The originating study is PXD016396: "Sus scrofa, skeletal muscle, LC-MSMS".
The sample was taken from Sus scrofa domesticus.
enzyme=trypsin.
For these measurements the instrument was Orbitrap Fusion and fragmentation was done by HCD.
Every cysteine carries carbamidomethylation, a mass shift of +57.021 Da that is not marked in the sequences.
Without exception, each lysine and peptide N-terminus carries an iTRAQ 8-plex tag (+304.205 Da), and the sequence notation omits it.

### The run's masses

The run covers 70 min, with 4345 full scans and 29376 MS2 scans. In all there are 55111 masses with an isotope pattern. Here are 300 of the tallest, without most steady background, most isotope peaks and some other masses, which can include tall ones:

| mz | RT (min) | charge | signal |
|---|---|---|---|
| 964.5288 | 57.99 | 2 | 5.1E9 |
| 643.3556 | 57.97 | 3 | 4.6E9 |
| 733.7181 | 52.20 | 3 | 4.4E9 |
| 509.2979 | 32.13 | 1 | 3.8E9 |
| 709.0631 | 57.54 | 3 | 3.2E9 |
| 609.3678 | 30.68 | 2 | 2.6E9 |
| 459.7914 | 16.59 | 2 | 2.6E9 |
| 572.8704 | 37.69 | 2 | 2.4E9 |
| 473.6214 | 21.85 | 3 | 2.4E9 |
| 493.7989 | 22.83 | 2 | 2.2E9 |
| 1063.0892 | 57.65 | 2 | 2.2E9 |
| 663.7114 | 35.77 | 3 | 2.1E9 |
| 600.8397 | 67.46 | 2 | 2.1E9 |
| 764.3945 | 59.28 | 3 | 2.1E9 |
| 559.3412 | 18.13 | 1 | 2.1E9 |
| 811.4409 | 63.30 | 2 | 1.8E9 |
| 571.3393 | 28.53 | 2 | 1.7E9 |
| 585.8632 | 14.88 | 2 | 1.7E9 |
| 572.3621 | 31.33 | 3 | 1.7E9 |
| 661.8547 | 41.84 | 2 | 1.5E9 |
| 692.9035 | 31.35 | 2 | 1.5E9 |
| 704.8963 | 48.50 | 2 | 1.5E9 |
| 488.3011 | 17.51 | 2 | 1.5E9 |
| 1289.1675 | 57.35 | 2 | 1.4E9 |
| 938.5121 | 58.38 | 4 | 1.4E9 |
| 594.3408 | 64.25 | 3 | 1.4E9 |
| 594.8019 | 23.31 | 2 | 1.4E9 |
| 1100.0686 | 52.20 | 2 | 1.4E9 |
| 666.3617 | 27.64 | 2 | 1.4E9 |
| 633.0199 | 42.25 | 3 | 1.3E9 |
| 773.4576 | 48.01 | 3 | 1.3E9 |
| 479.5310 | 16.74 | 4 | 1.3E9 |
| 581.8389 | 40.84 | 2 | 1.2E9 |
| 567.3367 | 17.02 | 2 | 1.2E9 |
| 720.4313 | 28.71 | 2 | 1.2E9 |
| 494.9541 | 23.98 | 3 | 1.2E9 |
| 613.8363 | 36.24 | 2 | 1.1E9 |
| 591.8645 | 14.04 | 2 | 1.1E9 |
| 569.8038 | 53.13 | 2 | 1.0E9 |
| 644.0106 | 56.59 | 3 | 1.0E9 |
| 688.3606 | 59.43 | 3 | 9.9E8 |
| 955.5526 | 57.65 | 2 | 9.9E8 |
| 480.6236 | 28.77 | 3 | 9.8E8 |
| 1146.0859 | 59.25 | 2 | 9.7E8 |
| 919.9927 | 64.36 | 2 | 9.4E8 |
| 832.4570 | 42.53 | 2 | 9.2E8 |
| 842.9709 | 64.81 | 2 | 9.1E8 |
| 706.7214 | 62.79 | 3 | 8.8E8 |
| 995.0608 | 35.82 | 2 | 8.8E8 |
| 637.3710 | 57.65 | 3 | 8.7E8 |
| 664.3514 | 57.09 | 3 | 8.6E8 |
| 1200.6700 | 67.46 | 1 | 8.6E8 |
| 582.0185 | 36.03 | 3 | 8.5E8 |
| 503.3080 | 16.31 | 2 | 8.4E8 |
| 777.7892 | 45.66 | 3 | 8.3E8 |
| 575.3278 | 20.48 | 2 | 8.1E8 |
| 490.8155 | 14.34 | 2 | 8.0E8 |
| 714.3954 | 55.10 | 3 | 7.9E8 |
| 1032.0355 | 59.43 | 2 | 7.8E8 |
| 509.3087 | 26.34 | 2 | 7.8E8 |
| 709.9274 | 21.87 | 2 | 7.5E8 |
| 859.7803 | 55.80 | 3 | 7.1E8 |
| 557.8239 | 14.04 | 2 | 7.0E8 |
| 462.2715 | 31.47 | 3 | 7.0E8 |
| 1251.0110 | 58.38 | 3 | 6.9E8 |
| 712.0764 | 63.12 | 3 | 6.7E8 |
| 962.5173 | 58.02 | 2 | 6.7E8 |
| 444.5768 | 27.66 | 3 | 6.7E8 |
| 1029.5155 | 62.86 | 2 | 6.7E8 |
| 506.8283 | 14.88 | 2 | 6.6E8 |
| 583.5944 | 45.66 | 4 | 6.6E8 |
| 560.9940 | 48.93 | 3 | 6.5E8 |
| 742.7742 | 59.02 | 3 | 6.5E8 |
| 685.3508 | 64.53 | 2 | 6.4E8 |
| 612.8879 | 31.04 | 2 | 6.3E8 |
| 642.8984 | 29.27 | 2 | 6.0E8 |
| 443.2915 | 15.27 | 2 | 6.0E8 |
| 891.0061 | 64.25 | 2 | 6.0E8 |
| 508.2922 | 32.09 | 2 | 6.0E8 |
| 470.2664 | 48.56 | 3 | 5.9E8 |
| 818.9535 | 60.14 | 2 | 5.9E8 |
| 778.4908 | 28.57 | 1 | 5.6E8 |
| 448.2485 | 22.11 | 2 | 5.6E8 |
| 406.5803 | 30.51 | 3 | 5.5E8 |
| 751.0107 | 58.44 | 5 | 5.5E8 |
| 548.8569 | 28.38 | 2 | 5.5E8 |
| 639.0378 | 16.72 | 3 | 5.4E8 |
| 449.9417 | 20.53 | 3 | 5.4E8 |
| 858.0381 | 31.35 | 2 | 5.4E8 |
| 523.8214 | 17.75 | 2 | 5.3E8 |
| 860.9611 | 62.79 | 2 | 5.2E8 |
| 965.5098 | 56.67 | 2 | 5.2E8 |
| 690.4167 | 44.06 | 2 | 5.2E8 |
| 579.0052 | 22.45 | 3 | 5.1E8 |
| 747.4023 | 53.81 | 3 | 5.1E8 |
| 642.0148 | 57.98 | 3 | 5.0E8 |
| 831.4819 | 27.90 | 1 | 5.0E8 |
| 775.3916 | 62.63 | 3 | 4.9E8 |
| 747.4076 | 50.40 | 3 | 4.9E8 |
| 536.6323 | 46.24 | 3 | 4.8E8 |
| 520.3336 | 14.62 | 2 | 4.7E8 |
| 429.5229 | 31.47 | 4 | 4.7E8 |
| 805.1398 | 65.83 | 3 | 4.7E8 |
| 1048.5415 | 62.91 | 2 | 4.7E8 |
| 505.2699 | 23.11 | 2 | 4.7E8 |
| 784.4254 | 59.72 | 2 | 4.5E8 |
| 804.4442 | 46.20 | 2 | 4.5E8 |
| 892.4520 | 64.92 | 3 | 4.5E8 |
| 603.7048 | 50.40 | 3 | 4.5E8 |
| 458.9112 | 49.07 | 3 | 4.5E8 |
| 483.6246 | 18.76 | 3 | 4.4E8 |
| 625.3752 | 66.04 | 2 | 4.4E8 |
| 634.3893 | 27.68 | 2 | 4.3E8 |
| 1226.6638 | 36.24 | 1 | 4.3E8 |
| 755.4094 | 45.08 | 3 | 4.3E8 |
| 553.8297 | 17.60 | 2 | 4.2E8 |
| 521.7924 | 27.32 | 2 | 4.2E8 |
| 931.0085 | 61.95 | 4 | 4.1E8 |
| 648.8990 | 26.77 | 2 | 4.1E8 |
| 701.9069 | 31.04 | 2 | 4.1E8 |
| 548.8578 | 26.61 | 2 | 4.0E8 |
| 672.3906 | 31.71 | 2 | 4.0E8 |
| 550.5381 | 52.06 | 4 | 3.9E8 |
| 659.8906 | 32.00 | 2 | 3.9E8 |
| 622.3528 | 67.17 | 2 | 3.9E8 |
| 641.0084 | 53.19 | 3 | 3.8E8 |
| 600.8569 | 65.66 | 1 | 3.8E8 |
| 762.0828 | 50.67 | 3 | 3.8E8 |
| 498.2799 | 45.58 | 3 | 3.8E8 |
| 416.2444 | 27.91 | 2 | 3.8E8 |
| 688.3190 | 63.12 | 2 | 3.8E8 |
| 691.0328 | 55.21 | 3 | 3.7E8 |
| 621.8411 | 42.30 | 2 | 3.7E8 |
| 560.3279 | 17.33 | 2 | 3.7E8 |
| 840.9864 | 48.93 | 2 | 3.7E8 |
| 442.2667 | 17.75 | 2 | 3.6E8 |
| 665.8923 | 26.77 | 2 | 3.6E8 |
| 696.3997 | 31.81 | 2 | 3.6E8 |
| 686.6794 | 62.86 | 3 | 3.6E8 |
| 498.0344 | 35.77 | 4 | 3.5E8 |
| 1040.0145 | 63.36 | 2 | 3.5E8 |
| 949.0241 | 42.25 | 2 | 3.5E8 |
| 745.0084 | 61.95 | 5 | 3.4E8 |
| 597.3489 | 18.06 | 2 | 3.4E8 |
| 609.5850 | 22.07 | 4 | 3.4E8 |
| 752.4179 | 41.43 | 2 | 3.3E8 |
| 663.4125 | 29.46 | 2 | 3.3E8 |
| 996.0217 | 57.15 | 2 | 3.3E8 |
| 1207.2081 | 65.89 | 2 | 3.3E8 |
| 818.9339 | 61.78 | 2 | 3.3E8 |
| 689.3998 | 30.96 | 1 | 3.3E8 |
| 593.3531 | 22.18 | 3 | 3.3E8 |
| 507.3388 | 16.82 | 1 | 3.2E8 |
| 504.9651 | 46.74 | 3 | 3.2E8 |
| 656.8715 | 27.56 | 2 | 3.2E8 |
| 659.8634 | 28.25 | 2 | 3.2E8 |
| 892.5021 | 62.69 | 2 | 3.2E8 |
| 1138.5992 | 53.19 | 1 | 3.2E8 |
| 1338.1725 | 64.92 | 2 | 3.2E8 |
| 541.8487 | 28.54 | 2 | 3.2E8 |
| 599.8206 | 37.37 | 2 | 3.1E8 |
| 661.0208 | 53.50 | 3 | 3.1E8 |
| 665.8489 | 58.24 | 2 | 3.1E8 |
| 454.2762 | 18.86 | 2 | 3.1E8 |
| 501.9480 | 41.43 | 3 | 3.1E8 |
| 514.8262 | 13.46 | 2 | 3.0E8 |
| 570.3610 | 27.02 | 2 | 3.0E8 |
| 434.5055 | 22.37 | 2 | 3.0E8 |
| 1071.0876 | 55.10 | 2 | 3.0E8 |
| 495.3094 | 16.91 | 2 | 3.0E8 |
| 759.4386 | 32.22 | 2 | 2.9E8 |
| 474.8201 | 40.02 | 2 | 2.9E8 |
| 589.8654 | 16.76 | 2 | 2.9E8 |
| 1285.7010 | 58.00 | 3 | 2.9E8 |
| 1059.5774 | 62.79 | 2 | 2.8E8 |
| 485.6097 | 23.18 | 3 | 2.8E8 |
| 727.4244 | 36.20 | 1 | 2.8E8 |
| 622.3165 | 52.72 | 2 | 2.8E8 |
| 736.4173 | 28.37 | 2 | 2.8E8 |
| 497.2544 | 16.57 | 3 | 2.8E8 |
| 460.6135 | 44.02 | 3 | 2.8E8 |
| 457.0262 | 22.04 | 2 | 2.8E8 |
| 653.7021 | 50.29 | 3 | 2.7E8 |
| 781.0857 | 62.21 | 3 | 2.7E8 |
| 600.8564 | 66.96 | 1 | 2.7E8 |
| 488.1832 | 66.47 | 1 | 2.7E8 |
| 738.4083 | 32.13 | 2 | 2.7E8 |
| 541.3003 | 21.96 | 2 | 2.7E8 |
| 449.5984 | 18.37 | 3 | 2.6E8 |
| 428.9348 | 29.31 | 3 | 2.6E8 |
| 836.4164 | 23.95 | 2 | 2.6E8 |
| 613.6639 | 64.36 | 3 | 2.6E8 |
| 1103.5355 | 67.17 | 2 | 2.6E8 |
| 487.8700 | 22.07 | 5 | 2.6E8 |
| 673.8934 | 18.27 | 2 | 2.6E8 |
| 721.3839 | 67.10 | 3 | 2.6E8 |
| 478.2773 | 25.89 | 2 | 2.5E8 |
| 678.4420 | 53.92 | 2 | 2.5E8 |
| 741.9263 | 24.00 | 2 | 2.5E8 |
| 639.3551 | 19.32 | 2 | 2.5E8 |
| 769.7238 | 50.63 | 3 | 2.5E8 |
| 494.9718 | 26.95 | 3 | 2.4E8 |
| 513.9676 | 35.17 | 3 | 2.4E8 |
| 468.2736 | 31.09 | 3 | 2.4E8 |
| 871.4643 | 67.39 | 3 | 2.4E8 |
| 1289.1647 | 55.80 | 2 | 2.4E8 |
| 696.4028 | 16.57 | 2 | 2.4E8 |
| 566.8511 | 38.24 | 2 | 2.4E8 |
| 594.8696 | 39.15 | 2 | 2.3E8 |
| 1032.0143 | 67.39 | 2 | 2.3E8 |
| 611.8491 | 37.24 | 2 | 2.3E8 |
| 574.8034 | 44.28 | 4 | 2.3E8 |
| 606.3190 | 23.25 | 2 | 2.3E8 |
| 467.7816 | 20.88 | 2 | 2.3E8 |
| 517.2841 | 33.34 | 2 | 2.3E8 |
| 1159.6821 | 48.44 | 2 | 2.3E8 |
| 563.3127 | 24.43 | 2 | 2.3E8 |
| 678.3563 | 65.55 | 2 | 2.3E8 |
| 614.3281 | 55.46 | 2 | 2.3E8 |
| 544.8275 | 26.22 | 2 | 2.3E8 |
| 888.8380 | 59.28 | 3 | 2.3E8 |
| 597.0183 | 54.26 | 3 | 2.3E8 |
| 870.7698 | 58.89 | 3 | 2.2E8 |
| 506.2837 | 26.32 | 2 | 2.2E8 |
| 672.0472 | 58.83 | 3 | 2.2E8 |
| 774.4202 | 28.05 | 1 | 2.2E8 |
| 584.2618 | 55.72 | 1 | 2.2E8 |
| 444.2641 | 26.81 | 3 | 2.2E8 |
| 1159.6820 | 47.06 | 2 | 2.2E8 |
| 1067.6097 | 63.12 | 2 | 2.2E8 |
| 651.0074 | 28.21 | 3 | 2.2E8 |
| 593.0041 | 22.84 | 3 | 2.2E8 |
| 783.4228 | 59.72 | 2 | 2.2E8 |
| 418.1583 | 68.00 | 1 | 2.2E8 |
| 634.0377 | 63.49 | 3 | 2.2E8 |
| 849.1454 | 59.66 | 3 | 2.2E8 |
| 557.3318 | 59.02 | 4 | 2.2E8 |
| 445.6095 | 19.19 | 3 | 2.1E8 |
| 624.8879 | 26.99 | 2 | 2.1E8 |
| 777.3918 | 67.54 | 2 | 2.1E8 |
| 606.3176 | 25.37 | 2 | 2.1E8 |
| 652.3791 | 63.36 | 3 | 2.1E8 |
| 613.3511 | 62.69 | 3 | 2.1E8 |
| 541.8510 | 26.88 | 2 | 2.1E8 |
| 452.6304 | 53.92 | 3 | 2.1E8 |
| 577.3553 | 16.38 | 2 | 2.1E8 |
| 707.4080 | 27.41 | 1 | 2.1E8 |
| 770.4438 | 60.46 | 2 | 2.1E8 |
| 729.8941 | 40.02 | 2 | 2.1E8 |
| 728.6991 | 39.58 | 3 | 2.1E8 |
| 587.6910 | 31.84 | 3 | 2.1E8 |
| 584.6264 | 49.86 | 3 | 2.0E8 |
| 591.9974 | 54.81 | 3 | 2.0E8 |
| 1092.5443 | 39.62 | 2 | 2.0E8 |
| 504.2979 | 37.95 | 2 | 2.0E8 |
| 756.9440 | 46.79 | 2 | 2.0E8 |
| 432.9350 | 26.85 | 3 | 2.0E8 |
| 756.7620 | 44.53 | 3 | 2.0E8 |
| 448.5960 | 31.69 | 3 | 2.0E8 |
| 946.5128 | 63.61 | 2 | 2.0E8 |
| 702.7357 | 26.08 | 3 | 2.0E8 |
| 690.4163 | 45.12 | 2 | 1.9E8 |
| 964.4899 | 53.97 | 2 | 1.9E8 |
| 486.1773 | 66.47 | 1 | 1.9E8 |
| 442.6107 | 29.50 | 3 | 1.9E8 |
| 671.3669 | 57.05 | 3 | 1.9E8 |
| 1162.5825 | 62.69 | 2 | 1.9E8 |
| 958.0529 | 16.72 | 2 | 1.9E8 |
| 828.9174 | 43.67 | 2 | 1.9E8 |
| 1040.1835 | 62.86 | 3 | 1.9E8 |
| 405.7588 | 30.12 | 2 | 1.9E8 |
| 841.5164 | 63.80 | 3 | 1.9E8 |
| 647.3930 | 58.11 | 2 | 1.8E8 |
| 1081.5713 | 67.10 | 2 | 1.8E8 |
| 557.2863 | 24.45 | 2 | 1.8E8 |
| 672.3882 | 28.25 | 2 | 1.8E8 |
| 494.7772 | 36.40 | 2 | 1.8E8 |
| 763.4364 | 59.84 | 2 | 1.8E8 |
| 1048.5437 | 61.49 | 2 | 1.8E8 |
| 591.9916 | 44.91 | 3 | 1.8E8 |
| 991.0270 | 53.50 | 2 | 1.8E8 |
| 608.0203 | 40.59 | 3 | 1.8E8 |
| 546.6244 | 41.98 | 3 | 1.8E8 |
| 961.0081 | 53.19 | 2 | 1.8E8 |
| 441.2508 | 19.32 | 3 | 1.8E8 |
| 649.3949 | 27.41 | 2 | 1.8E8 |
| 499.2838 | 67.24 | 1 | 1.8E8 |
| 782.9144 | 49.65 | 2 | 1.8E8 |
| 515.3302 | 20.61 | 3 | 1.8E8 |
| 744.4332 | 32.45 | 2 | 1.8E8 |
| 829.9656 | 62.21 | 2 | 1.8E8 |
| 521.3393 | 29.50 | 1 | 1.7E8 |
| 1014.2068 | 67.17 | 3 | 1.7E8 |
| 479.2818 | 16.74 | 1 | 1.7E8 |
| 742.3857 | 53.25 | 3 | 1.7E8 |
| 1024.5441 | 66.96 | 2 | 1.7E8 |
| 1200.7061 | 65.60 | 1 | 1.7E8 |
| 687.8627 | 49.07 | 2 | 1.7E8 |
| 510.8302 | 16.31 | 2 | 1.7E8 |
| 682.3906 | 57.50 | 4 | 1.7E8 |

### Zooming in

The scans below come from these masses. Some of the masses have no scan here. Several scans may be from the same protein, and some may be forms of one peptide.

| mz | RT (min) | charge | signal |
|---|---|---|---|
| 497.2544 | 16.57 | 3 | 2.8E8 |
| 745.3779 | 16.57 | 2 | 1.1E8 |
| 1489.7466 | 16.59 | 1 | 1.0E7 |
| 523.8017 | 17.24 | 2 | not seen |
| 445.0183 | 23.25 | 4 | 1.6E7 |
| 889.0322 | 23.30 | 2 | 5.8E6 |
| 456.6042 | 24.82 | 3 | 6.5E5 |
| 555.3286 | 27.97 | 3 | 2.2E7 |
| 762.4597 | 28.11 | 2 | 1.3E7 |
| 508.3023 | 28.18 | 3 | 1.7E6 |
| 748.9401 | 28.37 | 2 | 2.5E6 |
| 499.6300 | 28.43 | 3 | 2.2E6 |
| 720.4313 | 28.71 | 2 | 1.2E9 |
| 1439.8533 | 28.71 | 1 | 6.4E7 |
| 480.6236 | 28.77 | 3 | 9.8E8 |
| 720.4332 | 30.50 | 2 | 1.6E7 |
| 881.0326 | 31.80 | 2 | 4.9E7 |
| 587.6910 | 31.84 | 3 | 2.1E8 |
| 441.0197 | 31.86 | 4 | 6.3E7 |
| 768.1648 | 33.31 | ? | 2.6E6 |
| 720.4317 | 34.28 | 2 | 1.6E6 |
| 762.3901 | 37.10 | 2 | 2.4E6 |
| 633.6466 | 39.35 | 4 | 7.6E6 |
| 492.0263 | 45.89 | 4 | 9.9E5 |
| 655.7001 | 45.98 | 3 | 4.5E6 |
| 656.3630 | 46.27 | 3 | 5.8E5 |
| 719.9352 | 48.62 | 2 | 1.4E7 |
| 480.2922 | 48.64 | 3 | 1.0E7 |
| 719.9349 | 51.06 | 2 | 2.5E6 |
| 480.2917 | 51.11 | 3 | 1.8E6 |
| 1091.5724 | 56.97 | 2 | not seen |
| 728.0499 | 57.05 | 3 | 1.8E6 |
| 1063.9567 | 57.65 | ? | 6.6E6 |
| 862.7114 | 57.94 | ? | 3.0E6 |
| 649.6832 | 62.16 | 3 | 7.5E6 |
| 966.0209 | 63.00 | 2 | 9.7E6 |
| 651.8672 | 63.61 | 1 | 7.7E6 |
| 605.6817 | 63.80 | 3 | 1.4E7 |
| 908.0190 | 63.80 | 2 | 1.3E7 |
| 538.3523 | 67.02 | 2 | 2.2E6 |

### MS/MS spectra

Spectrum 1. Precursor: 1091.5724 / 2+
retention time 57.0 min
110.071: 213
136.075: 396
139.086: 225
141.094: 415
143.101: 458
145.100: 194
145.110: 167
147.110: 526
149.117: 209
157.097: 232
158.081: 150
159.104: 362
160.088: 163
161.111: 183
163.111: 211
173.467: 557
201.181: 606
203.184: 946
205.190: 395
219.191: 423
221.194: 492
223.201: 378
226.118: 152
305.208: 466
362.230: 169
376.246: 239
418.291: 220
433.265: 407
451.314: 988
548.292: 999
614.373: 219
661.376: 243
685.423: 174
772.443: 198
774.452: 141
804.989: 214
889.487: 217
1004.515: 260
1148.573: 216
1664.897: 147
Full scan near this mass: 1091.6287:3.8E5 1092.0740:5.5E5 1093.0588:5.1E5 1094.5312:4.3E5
Proposed peptide: QDILDDSGYVSAYK
Assignment confidence: almost certain
From: Tubulin polymerization-promoting protein family member 3 (TPPP3, A0A8D0TL84)
Explained peaks: y1 at 451.314 | y2 at 614.373 | y3 at 685.423 | y4 at 772.443 | b1 at 433.265 | b2 at 548.292 | b3 at 661.376 | b4 at 774.452 | b5 at 889.487 | b6 at 1004.515 | b8 at 1148.573 | immonium Y at 136.075 | tag ion at 305.208

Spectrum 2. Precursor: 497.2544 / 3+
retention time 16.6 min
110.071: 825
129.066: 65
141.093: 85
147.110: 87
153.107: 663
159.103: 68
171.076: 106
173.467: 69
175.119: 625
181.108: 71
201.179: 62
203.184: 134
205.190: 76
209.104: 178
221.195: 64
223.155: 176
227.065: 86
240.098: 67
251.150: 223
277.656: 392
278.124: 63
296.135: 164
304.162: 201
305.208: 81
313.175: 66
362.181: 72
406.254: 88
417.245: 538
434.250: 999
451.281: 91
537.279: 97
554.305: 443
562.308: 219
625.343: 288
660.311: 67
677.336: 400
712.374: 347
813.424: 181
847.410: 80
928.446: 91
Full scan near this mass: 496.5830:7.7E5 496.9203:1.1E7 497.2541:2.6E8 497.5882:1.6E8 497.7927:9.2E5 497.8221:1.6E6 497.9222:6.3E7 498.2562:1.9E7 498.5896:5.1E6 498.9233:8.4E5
Proposed peptide: EQDTSAHLER
Assignment confidence: almost certain
From: Myosin-1 (MYH1, Q9TV61) (or a close relative)
Explained peaks: y1 at 175.119 | y2 at 304.162 | y3 at 417.245 | y4 at 554.305 | y4^2 at 277.656 | y5 at 625.343 | y5^2 at 313.175 | y6 at 712.374 | y7 at 813.424 | y8 at 928.446 | b1 at 434.250 | b2 at 562.308 | b3 at 677.336 | y4-NH3 at 537.279 | b3-NH3 at 660.311 | b5-H2O at 847.410 | AH-CO internal at 181.108 | AH internal at 209.104 | HL-CO internal at 223.155 | HL internal at 251.150 | SAH-H2O internal at 278.124 | SAH internal at 296.135 | immonium H at 110.071

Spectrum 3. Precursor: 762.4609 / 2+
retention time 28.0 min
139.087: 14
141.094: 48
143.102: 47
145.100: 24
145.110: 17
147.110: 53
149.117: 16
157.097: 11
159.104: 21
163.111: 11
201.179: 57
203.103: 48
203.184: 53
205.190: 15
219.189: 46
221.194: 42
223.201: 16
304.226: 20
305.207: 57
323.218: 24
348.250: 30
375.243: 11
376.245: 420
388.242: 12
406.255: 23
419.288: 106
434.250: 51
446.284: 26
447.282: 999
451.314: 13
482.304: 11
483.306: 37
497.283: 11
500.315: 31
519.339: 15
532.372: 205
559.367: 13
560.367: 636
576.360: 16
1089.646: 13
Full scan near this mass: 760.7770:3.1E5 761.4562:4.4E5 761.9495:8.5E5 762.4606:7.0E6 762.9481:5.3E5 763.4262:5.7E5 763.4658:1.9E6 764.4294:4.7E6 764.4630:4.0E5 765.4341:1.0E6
Proposed peptide: unassigned

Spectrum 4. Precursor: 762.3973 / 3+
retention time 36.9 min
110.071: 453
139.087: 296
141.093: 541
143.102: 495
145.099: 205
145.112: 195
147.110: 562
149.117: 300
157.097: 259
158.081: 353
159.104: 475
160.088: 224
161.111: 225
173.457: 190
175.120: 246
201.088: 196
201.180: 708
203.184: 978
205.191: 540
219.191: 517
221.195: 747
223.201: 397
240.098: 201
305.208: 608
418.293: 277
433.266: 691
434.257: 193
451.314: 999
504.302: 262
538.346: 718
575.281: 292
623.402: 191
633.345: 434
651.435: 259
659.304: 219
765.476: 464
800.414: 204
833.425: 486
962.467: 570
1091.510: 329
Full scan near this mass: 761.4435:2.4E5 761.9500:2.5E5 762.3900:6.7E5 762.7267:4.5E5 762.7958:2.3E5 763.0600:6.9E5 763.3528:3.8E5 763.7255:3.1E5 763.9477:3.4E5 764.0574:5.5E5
Proposed peptide: QAEEAEEQSNVNLSK with an M+1 precursor
Assignment confidence: highly likely
Not ruled out: QAEEAEEQSN(+0.98)VNLSK [less likely]
From: Myosin-1 (MYH1, Q9TV61) (or a close relative)
Explained peaks (top candidate): y1 at 451.314 | y2 at 538.346 | y3 at 651.435 | y4 at 765.476 | b1 at 433.266 | b2 at 504.302 | b3 at 633.345 | b5 at 833.425 | b6 at 962.467 | b7 at 1091.510

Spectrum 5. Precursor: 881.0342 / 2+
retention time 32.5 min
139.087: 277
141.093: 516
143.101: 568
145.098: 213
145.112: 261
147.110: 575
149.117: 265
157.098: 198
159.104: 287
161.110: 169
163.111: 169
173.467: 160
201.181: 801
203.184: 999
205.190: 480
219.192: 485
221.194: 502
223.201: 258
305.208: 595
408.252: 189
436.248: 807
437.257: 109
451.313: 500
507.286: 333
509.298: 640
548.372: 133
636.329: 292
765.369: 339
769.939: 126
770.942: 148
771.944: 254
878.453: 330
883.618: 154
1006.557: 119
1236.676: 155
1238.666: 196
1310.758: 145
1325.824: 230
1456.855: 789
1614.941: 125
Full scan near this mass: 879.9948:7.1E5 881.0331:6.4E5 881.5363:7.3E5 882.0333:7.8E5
Proposed peptide: MAEELKK
Assignment confidence: almost certain
From: Myosin-1 (MYH1, Q9TV61) (or a close relative)
Explained peaks: y1 at 451.313 | y2 at 883.618 | y6 at 1325.824 | b1 at 436.248 | b2 at 507.286 | b3 at 636.329 | b4 at 765.369 | b5 at 878.453 | b6 at 1310.758 | a1 at 408.252

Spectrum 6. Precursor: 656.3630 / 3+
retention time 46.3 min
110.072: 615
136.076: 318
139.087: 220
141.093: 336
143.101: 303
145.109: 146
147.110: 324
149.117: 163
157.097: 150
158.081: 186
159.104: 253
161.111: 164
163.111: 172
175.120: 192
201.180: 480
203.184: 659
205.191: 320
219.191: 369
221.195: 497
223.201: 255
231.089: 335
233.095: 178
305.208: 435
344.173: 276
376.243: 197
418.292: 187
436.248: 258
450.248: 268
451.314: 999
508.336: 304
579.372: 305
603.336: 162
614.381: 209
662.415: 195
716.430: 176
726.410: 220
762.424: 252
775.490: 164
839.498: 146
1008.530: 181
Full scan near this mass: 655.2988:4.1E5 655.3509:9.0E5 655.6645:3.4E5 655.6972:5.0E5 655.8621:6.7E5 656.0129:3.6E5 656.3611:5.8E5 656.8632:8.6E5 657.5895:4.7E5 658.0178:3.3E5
Proposed peptide: no confident match

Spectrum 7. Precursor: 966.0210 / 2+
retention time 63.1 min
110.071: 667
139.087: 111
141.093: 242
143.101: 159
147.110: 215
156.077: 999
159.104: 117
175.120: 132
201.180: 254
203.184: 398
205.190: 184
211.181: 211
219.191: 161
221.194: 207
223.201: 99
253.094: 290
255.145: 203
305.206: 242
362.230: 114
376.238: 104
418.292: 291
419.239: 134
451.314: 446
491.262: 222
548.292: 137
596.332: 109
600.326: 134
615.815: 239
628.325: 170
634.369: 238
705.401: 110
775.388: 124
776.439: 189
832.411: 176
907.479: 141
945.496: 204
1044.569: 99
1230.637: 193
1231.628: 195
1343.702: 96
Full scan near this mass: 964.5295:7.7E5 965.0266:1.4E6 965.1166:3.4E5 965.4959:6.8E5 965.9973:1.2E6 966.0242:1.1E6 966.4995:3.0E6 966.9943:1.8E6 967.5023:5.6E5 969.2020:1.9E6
Proposed peptide: ITDAAMMAEELK
Assignment confidence: almost certain
From: Myosin-1 (MYH1, Q9TV61) (or a close relative)
Explained peaks: y1 at 451.314 | b1 at 418.292 | b3 at 634.369 | b4 at 705.401 | b5 at 776.439 | b6 at 907.479

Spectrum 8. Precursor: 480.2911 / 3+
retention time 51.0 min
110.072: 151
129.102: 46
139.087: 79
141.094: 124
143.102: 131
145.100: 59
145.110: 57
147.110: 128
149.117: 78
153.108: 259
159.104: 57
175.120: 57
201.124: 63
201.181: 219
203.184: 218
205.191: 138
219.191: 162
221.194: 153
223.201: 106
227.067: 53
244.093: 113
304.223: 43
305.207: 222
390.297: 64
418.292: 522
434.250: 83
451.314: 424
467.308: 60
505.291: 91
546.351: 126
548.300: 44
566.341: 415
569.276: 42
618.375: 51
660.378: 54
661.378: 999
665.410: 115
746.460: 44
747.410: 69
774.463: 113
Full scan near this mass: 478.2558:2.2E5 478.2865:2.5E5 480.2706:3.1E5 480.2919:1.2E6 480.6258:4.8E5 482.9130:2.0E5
Proposed peptide: LQDLVDK
Assignment confidence: almost certain
From: Myosin-1 (MYH1, Q9TV61) (or a close relative)
Explained peaks: y1 at 451.314 | y2 at 566.341 | y3 at 665.410 | b1 at 418.292 | b2 at 546.351 | b3 at 661.378 | b4 at 774.463 | a1 at 390.297 | QD internal at 244.093

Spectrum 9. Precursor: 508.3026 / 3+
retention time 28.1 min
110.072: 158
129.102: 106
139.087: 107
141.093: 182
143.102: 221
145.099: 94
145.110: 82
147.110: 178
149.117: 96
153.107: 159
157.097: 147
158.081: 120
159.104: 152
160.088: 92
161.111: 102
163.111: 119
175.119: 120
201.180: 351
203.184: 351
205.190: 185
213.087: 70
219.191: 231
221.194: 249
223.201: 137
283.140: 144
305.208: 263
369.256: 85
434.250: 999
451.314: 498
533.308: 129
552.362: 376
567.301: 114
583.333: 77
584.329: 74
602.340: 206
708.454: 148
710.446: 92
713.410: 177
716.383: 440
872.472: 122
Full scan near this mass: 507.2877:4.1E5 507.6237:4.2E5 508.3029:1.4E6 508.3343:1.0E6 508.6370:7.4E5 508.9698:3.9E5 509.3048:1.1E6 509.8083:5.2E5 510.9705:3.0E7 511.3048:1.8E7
Proposed peptide: EPANVGVTK
Assignment confidence: almost certain
From: Tubulin polymerization-promoting protein family member 3 (TPPP3, A0A8D0TL84)
Explained peaks: y1 at 451.314 | y2 at 552.362 | y4 at 708.454 | b1 at 434.250 | b3 at 602.340 | b4 at 716.383 | b6 at 872.472 | b3-H2O at 584.329 | PAN internal at 283.140

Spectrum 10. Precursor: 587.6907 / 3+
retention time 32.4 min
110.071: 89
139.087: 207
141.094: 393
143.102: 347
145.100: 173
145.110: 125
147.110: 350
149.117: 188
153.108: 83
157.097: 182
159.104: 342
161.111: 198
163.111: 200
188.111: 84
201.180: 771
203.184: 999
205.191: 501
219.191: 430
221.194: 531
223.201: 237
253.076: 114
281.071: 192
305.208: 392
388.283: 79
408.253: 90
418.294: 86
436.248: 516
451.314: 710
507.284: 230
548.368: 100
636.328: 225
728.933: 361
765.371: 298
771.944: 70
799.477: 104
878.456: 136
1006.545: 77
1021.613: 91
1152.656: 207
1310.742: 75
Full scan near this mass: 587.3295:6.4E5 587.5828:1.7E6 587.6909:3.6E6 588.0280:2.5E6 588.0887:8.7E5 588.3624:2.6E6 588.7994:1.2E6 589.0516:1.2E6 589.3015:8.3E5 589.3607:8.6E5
The same neutral mass as scan 5, in a different charge state and at about the same time. Shared peaks include scan 5's b1, b2, b3, b4, b5, b6 and y1.
Proposed peptide: MAEELKK
Assignment confidence: almost certain
From: Myosin-1 (MYH1, Q9TV61) (or a close relative)
Explained peaks: y1 at 451.314 | b1 at 436.248 | b2 at 507.284 | b3 at 636.328 | b4 at 765.371 | b5 at 878.456 | b6 at 1310.742 | a1 at 408.253 | tag ion at 305.208

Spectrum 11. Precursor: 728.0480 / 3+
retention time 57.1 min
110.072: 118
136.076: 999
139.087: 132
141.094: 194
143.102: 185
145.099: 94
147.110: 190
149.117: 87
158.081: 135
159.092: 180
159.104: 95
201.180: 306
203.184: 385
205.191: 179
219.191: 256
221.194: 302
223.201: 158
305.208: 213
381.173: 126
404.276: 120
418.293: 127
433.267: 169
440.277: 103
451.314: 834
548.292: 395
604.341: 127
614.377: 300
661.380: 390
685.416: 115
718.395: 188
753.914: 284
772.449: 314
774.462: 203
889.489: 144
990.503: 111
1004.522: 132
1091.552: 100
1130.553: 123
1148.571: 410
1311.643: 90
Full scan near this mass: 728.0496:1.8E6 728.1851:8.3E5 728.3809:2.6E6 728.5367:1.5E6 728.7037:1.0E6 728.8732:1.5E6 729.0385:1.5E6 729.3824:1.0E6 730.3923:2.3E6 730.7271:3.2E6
Same neutral mass as scan 1, in a different charge state and at about the same time. The peaks in common include scan 1's b4, b5, b6, b8, y1, y2, y3 and y4.
Proposed peptide: QDILDDSGYVSAYK
Assignment confidence: almost certain
From: Tubulin polymerization-promoting protein family member 3 (TPPP3, A0A8D0TL84)
Explained peaks: y1 at 451.314 | y2 at 614.377 | y3 at 685.416 | y4 at 772.449 | b1 at 433.267 | b2 at 548.292 | b3 at 661.380 | b4 at 774.462 | b5 at 889.489 | b6 at 1004.522 | b7 at 1091.552 | b8 at 1148.571 | b9 at 1311.643 | b8-H2O at 1130.553 | immonium Y at 136.076

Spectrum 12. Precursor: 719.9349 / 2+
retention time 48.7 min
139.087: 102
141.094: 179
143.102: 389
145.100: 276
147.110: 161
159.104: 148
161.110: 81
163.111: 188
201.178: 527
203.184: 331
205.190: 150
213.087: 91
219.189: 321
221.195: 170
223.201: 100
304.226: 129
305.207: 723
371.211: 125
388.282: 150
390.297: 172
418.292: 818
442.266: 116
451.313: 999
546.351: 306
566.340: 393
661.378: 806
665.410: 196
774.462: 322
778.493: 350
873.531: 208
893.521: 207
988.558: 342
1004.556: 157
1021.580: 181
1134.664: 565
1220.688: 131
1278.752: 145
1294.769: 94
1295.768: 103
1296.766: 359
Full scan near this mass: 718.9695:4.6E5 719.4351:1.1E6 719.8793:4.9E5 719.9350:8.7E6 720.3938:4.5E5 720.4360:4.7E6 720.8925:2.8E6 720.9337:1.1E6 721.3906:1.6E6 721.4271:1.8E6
The same neutral mass as scan 8, in a different charge state, but 2 min earlier. Shared peaks include that scan's b1, b2, b3, b4, y1, y2 and y3.
Proposed peptide: LQDLVDK
Assignment confidence: almost certain
From: Myosin-1 (MYH1, Q9TV61) (or a close relative)
Explained peaks: y1 at 451.313 | y2 at 566.340 | y3 at 665.410 | y4 at 778.493 | y5 at 893.521 | y6 at 1021.580 | b1 at 418.292 | b2 at 546.351 | b3 at 661.378 | b4 at 774.462 | b5 at 873.531 | b6 at 988.558 | y6-NH3 at 1004.556 | a1 at 390.297

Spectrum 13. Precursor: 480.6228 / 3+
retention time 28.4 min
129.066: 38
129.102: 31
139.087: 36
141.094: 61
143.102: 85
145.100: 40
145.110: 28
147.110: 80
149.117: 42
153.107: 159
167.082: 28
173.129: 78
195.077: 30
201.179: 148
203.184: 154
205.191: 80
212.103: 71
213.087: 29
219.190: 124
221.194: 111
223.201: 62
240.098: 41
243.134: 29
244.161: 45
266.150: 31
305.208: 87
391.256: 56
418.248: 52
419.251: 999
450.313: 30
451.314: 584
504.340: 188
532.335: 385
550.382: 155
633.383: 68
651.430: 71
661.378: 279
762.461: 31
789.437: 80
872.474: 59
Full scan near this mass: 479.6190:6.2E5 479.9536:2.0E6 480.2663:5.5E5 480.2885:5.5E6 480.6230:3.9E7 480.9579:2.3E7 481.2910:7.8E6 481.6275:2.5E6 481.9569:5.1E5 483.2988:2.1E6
Proposed peptide: NLEQTVK
Assignment confidence: almost certain
From: Myosin-1 (MYH1, Q9TV61)
Explained peaks: y1 at 451.314 | y2 at 550.382 | y3 at 651.430 | b1 at 419.251 | b2 at 532.335 | b3 at 661.378 | b4 at 789.437 | y4-NH3 at 762.461 | b5-H2O at 872.474 | a1 at 391.256 | a2 at 504.340 | a3 at 633.383 | LE internal at 243.134 | tag ion at 305.208

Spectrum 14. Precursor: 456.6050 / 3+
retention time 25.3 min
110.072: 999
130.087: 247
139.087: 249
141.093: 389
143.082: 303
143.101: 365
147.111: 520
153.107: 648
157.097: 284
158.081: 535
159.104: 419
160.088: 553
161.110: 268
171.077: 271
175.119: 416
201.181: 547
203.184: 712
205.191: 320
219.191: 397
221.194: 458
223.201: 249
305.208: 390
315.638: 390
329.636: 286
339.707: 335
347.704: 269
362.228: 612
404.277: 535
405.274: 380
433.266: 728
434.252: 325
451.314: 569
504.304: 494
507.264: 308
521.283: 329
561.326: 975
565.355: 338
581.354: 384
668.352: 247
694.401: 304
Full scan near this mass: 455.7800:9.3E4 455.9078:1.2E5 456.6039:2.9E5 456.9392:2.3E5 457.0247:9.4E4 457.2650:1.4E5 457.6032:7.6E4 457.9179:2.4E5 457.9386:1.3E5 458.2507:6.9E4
Proposed peptide: AGALGADGK
Assignment confidence: less likely
From: Hephaestin (HEPH, A0A4X1VTE4), if the peptide is right
Explained peaks: y1 at 451.314 | y4 at 694.401 | y4^2 at 347.704 | b2 at 433.266 | b3 at 504.304 | a2 at 405.274 | tag ion at 305.208

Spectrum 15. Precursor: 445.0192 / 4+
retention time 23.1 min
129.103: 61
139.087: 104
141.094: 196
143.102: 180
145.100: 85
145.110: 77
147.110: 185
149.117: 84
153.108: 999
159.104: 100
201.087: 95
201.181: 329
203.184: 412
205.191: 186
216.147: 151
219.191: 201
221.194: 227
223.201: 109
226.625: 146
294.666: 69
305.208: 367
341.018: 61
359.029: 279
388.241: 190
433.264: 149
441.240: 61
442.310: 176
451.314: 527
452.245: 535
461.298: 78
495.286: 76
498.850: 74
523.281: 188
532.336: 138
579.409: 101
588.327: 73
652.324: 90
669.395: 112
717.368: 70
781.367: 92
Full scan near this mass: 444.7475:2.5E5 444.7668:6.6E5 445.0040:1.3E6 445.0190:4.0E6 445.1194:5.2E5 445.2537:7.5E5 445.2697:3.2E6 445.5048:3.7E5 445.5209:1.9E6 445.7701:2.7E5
Compared with scan 5, this peptide measures about 15.99 Da heavier. The peaks in common include that scan's y1. Shifted by that mass: that scan's b1 to 452.245, b2 to 523.281, b3 to 652.324, b4 to 781.367.
Proposed peptide: M(+15.99)AEELKK
Assignment confidence: almost certain
From: Myosin-1 (MYH1, Q9TV61) (or a close relative)
Explained peaks: y1 at 451.314 | y2^2 at 442.310 | y3^2 at 498.850 | b1 at 452.245 | b2 at 523.281 | b3 at 652.324 | b4 at 781.367 | b3-CH4SO at 588.327 | b4-CH4SO at 717.368 | a2 at 495.286 | tag ion at 305.208

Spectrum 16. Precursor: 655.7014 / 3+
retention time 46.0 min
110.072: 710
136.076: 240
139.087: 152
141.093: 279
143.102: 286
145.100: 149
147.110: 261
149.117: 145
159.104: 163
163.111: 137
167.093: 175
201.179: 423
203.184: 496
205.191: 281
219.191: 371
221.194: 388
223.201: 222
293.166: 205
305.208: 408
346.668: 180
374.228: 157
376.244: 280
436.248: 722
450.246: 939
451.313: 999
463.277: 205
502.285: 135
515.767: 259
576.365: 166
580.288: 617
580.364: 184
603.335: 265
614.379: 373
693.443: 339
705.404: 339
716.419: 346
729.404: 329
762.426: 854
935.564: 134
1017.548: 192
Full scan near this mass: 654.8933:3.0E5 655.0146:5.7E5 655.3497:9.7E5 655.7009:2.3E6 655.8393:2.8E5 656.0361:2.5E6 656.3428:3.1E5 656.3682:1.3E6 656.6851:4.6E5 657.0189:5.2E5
Proposed peptide: ASLEGHMEILEK
Assignment confidence: almost certain
From: Ankyrin repeat domain-containing protein 2 (A0A4X1UBC7)
Explained peaks: y1 at 451.313 | y2 at 580.364 | y3 at 693.443 | y5 at 935.564 | b1 at 376.244 | b2 at 463.277 | b3 at 576.365 | b4 at 705.404 | b5 at 762.426 | b6^2 at 450.246 | b7^2 at 515.767 | b8^2 at 580.288 | immonium H at 110.072

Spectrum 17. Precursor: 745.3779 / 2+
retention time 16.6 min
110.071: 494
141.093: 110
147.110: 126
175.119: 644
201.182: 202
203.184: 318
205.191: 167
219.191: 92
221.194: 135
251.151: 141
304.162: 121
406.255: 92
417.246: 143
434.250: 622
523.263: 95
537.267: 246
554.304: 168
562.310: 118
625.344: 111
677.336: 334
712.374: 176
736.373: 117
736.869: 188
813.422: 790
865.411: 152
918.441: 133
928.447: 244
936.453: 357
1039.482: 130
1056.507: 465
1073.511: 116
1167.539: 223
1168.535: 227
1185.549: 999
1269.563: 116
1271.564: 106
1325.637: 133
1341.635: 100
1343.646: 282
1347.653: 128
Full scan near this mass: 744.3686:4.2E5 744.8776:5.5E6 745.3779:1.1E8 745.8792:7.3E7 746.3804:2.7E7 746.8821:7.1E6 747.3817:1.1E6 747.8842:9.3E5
Same neutral mass as scan 2, at another charge and at about the same time. The peaks in common include scan 2's y1, y2, y3, y4, y5, y6, y7 and y8.
Proposed peptide: EQDTSAHLER
Assignment confidence: almost certain
From: Myosin-1 (MYH1, Q9TV61) (or a close relative)
Explained peaks: y1 at 175.119 | y2 at 304.162 | y3 at 417.246 | y4 at 554.304 | y5 at 625.344 | y6 at 712.374 | y7 at 813.422 | y8 at 928.447 | y9 at 1056.507 | b1 at 434.250 | b2 at 562.310 | b3 at 677.336 | b5 at 865.411 | b6 at 936.453 | b7 at 1073.511 | b7^2 at 537.267 | y9-NH3 at 1039.482 | b6-H2O at 918.441 | a1 at 406.255 | parent-H2O^2 at 736.373 | parent-NH3^2 at 736.869 | HL internal at 251.151 | immonium H at 110.071

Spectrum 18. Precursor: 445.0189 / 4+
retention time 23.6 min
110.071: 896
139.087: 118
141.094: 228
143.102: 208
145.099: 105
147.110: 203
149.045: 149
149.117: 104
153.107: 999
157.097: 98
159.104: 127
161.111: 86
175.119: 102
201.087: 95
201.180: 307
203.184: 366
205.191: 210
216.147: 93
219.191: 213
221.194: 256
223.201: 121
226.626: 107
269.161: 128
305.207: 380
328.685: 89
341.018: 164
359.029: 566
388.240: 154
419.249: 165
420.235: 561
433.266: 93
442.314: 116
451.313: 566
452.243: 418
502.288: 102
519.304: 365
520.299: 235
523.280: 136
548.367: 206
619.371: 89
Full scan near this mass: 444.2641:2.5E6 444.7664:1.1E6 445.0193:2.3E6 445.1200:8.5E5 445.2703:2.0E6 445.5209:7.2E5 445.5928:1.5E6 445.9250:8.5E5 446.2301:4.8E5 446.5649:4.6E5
The same precursor as scan 15 and at about the same time. Shared peaks include that scan's b1, b2, y1 and y2^2.
Proposed peptide: M(+15.99)AEELKK
Assignment confidence: about even
From: Myosin-1 (MYH1, Q9TV61) (or a close relative), if the peptide is right
Explained peaks: y1 at 451.313 | y2^2 at 442.314 | b1 at 452.243 | b2 at 523.280

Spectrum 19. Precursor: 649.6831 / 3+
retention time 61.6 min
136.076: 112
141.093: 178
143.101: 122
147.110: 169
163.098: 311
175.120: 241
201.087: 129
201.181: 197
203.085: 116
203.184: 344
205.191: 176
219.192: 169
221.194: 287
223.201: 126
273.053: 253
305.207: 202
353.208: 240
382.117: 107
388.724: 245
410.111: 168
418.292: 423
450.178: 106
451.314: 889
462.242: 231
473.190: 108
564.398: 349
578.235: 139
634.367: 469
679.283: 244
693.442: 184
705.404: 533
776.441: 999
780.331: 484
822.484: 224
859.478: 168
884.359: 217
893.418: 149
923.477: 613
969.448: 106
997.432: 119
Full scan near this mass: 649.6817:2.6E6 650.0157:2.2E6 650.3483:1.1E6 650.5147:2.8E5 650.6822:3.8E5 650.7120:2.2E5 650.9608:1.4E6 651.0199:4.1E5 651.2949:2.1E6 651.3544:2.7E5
Compared with scan 7, the neutral mass is about 16.00 Da heavier. The peaks in common include that scan's b1, b3, b4, b5 and y1. Shifted by that mass: that scan's b6 to 923.477.
Proposed peptide: ITDAAM(+15.99)MAEELK
Assignment confidence: almost certain
From: Myosin-1 (MYH1, Q9TV61) (or a close relative)
Explained peaks: y1 at 451.314 | y2 at 564.398 | y3 at 693.442 | y4 at 822.484 | b1 at 418.292 | b3 at 634.367 | b4 at 705.404 | b5 at 776.441 | b6 at 923.477 | b6-CH4SO at 859.478 | AE internal at 201.087 | MA internal at 203.085

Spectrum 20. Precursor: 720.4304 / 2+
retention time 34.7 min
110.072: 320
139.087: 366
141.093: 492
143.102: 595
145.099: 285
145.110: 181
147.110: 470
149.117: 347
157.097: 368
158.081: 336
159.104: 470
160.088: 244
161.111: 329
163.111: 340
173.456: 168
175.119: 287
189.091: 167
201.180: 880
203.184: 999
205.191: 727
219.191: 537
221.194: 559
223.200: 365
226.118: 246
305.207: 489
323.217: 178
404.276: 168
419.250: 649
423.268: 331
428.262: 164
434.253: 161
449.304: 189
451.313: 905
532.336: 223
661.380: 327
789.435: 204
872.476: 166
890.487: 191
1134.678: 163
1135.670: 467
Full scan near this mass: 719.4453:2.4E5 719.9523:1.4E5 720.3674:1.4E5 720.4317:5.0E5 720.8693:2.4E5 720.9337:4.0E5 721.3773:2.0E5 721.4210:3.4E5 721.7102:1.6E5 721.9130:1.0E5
Same neutral mass as scan 13, at another charge, but 6 min later. Recurring here: that scan's b1, b2, b3, b4 and y1.
Proposed peptide: NLEQTVK
Assignment confidence: almost certain
From: Myosin-1 (MYH1, Q9TV61)
Explained peaks: y1 at 451.313 | b1 at 419.250 | b2 at 532.336 | b3 at 661.380 | b4 at 789.435 | b5 at 890.487 | b5-H2O at 872.476

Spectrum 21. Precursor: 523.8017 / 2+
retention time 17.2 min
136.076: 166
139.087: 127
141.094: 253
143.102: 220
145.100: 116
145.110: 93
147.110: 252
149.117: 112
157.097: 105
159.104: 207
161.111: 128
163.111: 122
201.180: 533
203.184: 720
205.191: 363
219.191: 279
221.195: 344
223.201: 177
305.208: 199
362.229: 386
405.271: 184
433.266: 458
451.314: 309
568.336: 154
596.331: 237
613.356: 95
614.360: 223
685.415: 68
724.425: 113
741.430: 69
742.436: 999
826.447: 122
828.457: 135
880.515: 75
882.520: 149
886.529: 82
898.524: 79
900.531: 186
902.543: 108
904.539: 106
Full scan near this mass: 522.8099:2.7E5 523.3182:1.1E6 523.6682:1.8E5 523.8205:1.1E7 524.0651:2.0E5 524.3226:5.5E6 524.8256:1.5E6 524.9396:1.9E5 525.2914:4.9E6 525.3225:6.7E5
Proposed peptide: no peptide assigned

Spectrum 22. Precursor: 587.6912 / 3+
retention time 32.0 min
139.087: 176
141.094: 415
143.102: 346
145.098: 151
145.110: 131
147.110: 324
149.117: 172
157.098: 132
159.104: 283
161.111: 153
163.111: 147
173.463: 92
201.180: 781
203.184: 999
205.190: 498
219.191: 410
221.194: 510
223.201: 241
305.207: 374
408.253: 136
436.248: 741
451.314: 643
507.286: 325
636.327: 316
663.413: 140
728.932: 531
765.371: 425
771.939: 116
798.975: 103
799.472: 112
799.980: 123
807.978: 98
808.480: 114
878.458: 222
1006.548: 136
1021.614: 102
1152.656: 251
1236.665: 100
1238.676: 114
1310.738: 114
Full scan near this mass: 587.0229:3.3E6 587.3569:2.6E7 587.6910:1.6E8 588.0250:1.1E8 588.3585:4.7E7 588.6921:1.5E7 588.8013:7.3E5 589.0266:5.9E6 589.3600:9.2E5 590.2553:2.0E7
Same precursor as scan 10 and at about the same time. Recurring here: that scan's b1, b2, b3, b4, b5, b6 and y1.
Proposed peptide: MAEELKK
Assignment confidence: almost certain
From: Myosin-1 (MYH1, Q9TV61) (or a close relative)
Explained peaks: y1 at 451.314 | y6^2 at 663.413 | b1 at 436.248 | b2 at 507.286 | b3 at 636.327 | b4 at 765.371 | b5 at 878.458 | b6 at 1310.738 | a1 at 408.253 | tag ion at 305.207

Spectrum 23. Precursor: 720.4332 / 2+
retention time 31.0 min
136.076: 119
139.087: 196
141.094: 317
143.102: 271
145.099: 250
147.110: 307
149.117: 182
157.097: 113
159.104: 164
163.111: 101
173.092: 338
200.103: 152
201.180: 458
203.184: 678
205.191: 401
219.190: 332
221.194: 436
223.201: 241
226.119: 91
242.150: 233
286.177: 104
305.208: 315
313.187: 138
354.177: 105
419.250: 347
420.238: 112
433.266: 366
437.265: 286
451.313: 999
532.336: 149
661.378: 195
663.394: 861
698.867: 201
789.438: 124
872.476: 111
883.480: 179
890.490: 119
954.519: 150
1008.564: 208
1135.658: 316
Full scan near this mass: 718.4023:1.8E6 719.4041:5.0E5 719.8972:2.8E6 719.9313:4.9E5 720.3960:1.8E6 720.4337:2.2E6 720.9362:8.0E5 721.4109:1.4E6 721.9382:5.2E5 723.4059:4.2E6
Same neutral mass as scan 13, at another charge, but 3 min later. Shared peaks include scan 13's b1, b2, b3, b4 and y1.
Proposed peptide: NLEQTVK
Assignment confidence: almost certain
From: Myosin-1 (MYH1, Q9TV61)
Explained peaks: y1 at 451.313 | b1 at 419.250 | b2 at 532.336 | b3 at 661.378 | b4 at 789.438 | b5 at 890.490 | b5-H2O at 872.476

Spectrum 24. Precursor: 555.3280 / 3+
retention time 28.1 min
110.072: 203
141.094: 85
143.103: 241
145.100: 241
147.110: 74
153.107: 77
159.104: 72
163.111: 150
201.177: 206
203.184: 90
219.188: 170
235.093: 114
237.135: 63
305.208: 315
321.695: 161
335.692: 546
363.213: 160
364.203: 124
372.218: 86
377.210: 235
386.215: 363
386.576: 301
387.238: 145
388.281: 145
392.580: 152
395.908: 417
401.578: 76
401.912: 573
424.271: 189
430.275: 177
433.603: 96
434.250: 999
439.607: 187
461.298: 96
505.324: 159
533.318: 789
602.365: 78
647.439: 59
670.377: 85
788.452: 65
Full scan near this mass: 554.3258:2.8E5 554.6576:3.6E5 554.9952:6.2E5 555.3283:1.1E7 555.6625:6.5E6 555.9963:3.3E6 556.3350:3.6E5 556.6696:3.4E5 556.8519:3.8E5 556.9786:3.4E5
Proposed peptide: EVHTKIISE
Assignment confidence: almost certain
From: Myosin-1 (MYH1, Q9TV61)
Explained peaks: y2 at 235.093 | b1 at 434.250 | b2 at 533.318 | b3 at 670.377 | b3^2 at 335.692 | b4^2 at 386.215 | b5^2 at 602.365 | b4-H2O^2 at 377.210 | a2 at 505.324 | VH internal at 237.135 | TKI internal at 647.439 | immonium H at 110.072 | tag ion at 305.208

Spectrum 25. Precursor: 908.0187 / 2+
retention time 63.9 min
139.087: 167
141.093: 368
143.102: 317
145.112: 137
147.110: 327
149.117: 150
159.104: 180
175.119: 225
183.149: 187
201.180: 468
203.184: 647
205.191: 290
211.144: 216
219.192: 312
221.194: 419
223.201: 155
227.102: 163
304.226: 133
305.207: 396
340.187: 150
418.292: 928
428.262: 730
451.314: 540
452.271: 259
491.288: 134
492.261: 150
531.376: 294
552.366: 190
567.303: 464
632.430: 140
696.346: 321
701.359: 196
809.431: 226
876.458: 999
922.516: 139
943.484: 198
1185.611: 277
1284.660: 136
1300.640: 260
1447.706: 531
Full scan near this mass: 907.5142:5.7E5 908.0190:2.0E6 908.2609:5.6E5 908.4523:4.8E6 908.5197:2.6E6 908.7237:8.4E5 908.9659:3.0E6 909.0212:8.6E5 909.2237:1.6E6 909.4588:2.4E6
Proposed peptide: LITLEEEMTK
Assignment confidence: almost certain
From: Protein disulfide-isomerase (P4HB, A0A8D1DZH8)
Explained peaks: y1 at 451.314 | y2 at 552.366 | y8 at 1284.660 | b1 at 418.292 | b2 at 531.376 | b3 at 632.430

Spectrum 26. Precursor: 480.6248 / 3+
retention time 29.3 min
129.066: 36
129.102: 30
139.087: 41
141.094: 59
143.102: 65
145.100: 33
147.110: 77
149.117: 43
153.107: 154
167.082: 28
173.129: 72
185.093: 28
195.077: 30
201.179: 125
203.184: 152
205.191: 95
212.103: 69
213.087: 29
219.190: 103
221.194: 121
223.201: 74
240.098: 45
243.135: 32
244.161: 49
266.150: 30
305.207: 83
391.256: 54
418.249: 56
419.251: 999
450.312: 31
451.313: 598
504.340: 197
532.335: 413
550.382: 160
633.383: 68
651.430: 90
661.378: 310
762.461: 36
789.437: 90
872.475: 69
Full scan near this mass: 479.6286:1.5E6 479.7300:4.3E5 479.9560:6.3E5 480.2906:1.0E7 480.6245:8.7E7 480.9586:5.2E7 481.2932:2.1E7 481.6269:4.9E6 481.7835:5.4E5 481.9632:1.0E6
Same neutral mass as scan 23, in a different charge state, but 2 min earlier. Shared peaks include that scan's b1, b2, b3, b4 and y1.
Proposed peptide: NLEQTVK
Assignment confidence: almost certain
From: Myosin-1 (MYH1, Q9TV61)
Explained peaks: y1 at 451.313 | y2 at 550.382 | y3 at 651.430 | b1 at 419.251 | b2 at 532.335 | b3 at 661.378 | b4 at 789.437 | y4-NH3 at 762.461 | b5-H2O at 872.475 | a1 at 391.256 | a2 at 504.340 | a3 at 633.383 | tag ion at 305.207

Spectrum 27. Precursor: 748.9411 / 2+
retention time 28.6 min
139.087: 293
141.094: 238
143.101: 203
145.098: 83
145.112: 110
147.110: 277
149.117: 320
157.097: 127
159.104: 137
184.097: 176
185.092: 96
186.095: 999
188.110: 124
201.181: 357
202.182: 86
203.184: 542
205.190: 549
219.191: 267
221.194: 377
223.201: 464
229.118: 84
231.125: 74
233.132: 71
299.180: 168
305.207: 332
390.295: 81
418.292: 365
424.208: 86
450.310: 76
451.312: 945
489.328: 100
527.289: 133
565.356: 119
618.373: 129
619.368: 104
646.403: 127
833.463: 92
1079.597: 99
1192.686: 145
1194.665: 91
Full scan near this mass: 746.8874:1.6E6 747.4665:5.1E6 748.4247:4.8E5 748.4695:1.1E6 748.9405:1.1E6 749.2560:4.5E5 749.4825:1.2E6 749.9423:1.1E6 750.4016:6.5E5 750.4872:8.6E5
Proposed peptide: IAESQVNK
Assignment confidence: almost certain
From: Myosin-1 (MYH1, Q9TV61) (or a close relative)
Explained peaks: y1 at 451.312 | y2 at 565.356 | y7 at 1079.597 | b1 at 418.292 | b2 at 489.328 | b3 at 618.373 | b5 at 833.463 | a1 at 390.295

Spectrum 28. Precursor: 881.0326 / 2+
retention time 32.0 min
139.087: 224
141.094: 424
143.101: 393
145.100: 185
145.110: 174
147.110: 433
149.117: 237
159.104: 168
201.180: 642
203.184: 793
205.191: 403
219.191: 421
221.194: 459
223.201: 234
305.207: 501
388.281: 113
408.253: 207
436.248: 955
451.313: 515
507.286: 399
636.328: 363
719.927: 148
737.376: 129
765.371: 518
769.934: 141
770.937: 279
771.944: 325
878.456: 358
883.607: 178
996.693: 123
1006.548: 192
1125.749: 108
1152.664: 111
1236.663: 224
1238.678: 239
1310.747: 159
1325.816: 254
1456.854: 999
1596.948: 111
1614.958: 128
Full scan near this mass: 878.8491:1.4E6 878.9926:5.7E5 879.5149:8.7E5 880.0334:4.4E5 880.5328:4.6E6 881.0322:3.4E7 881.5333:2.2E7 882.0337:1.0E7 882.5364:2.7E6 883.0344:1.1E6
Same neutral mass as scan 10, in a different charge state and at about the same time. The peaks in common include scan 10's b1, b2, b3, b4, b5, b6 and y1.
Proposed peptide: MAEELKK
Assignment confidence: almost certain
From: Myosin-1 (MYH1, Q9TV61) (or a close relative)
Explained peaks: y1 at 451.313 | y2 at 883.607 | y3 at 996.693 | y4 at 1125.749 | y6 at 1325.816 | b1 at 436.248 | b2 at 507.286 | b3 at 636.328 | b4 at 765.371 | b5 at 878.456 | b6 at 1310.747 | a1 at 408.253 | a4 at 737.376 | tag ion at 305.207

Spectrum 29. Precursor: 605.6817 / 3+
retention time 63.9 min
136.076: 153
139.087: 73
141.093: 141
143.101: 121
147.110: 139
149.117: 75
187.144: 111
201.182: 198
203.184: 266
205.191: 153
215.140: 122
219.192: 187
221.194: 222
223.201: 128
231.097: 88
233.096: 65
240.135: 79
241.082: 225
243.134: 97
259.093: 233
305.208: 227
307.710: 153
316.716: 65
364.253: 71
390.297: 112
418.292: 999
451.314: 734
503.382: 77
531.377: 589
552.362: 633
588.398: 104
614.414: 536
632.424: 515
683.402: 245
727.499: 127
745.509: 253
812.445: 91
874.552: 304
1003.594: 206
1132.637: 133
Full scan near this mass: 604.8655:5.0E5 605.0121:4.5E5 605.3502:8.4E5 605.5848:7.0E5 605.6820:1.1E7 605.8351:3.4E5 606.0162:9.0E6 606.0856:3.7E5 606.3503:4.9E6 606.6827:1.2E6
Same neutral mass as scan 25, at another charge and at about the same time. The peaks in common include scan 25's b1, b2, b3, y1 and y2.
Proposed peptide: LITLEEEMTK
Assignment confidence: almost certain
From: Protein disulfide-isomerase (P4HB, A0A8D1DZH8)
Explained peaks: y1 at 451.314 | y2 at 552.362 | y3 at 683.402 | y4 at 812.445 | b1 at 418.292 | b2 at 531.377 | b3 at 632.424 | b4 at 745.509 | b5 at 874.552 | b6 at 1003.594 | b7 at 1132.637 | b3-H2O at 614.414 | b4-H2O at 727.499 | a1 at 390.297 | a2 at 503.382 | IT-CO internal at 187.144 | IT internal at 215.140 | EE-CO internal at 231.097 | MT internal at 233.096 | EE-H2O internal at 241.082 | LE internal at 243.134 | EE internal at 259.093 | tag ion at 305.208

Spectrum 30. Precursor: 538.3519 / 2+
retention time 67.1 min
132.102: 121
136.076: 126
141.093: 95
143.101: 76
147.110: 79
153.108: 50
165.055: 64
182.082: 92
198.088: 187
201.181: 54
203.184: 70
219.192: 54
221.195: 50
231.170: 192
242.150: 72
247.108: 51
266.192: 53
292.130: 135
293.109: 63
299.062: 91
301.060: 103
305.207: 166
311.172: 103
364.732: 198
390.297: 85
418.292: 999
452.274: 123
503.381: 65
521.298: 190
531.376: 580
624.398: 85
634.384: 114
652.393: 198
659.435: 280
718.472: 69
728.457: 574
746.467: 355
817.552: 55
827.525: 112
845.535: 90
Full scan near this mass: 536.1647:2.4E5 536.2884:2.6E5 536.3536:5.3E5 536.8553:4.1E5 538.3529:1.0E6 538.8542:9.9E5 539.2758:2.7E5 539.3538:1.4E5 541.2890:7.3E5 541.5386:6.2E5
Proposed peptide: LLQSVVI
Assignment confidence: almost certain
From: Proline and arginine rich end leucine rich repeat protein (PRELP, A0A8D0N186)
Explained peaks: y1 at 132.102 | y2 at 231.170 | b1 at 418.292 | b2 at 531.376 | b3 at 659.435 | b4 at 746.467 | b5 at 845.535 | b4-H2O at 728.457 | b5-H2O at 827.525 | a1 at 390.297 | a2 at 503.381 | a4 at 718.472 | LQ internal at 242.150

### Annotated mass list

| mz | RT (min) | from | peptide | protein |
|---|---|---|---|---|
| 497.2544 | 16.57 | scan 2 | EQDTSAHLER | MYH1 (or a close relative) |
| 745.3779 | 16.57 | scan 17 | EQDTSAHLER | MYH1 (or a close relative) |
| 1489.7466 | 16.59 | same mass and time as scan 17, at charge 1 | EQDTSAHLER | MYH1 (or a close relative) |
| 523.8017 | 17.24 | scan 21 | not assigned | - |
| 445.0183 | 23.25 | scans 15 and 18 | M(+15.99)AEELKK | MYH1 (or a close relative) |
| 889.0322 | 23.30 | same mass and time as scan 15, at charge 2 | M(+15.99)AEELKK | MYH1 (or a close relative) |
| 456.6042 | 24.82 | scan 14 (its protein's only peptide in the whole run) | AGALGADGK (only a guess) | HEPH, if the peptide is right (rests on one peptide) |
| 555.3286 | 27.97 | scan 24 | EVHTKIISE | MYH1 |
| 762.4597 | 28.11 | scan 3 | not assigned | - |
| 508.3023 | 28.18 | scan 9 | EPANVGVTK | TPPP3 |
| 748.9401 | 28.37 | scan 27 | IAESQVNK | MYH1 (or a close relative) |
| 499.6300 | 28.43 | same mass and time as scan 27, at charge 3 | IAESQVNK | MYH1 (or a close relative) |
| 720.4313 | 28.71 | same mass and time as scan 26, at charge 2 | NLEQTVK | MYH1 |
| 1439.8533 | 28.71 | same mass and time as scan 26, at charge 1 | NLEQTVK | MYH1 |
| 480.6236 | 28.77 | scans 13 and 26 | NLEQTVK | MYH1 |
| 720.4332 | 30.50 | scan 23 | NLEQTVK | MYH1 |
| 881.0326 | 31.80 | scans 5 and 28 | MAEELKK | MYH1 (or a close relative) |
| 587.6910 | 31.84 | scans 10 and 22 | MAEELKK | MYH1 (or a close relative) |
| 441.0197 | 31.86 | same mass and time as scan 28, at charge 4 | MAEELKK | MYH1 (or a close relative) |
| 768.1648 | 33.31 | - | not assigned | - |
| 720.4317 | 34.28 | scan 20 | NLEQTVK | MYH1 |
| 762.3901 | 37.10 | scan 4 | QAEEAEEQSNVNLSK with an M+1 precursor | MYH1 (or a close relative) |
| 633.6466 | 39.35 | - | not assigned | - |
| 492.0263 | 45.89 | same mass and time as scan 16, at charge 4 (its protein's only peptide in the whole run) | ASLEGHMEILEK | Ankyrin repeat domain-containing protein 2 (A0A4X1UBC7) (rests on one peptide) |
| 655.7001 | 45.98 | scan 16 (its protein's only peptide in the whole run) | ASLEGHMEILEK | Ankyrin repeat domain-containing protein 2 (A0A4X1UBC7) (rests on one peptide) |
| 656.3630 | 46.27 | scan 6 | not assigned | - |
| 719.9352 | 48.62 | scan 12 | LQDLVDK | MYH1 (or a close relative) |
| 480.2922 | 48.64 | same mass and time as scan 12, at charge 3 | LQDLVDK | MYH1 (or a close relative) |
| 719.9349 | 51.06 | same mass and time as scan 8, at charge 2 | LQDLVDK | MYH1 (or a close relative) |
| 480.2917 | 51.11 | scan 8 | LQDLVDK | MYH1 (or a close relative) |
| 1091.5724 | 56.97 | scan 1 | QDILDDSGYVSAYK | TPPP3 |
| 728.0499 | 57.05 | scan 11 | QDILDDSGYVSAYK | TPPP3 |
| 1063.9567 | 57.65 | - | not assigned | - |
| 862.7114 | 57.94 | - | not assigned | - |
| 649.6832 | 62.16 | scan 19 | ITDAAM(+15.99)MAEELK | MYH1 (or a close relative) |
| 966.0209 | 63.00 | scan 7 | ITDAAMMAEELK | MYH1 (or a close relative) |
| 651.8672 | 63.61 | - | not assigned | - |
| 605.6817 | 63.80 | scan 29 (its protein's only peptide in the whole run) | LITLEEEMTK | P4HB (rests on one peptide) |
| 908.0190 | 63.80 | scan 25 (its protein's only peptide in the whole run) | LITLEEEMTK | P4HB (rests on one peptide) |
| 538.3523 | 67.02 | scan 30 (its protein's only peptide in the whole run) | LLQSVVI | PRELP (rests on one peptide) |

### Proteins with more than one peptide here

- Scans 1, 9 and 11: 2 peptides of Tubulin polymerization-promoting protein family member 3 (TPPP3, A0A8D0TL84). These scans cover residues 129-137 and 174-187 of its 198 residues.
- Scans 2, 4, 5, 7, 8, 10, 12, 13, 15, 17, 19, 20, 22, 23, 24, 26, 27 and 28: 8 peptides of Myosin-1 (MYH1, Q9TV61). These scans cover residues 1763-1785, 1789-1795, 1868-1874, 1885-1899, 1916-1923 and 1930-1938 of its 1939 residues. 6 of the peptides could also come from a close relative. Scan 18 may belong here too.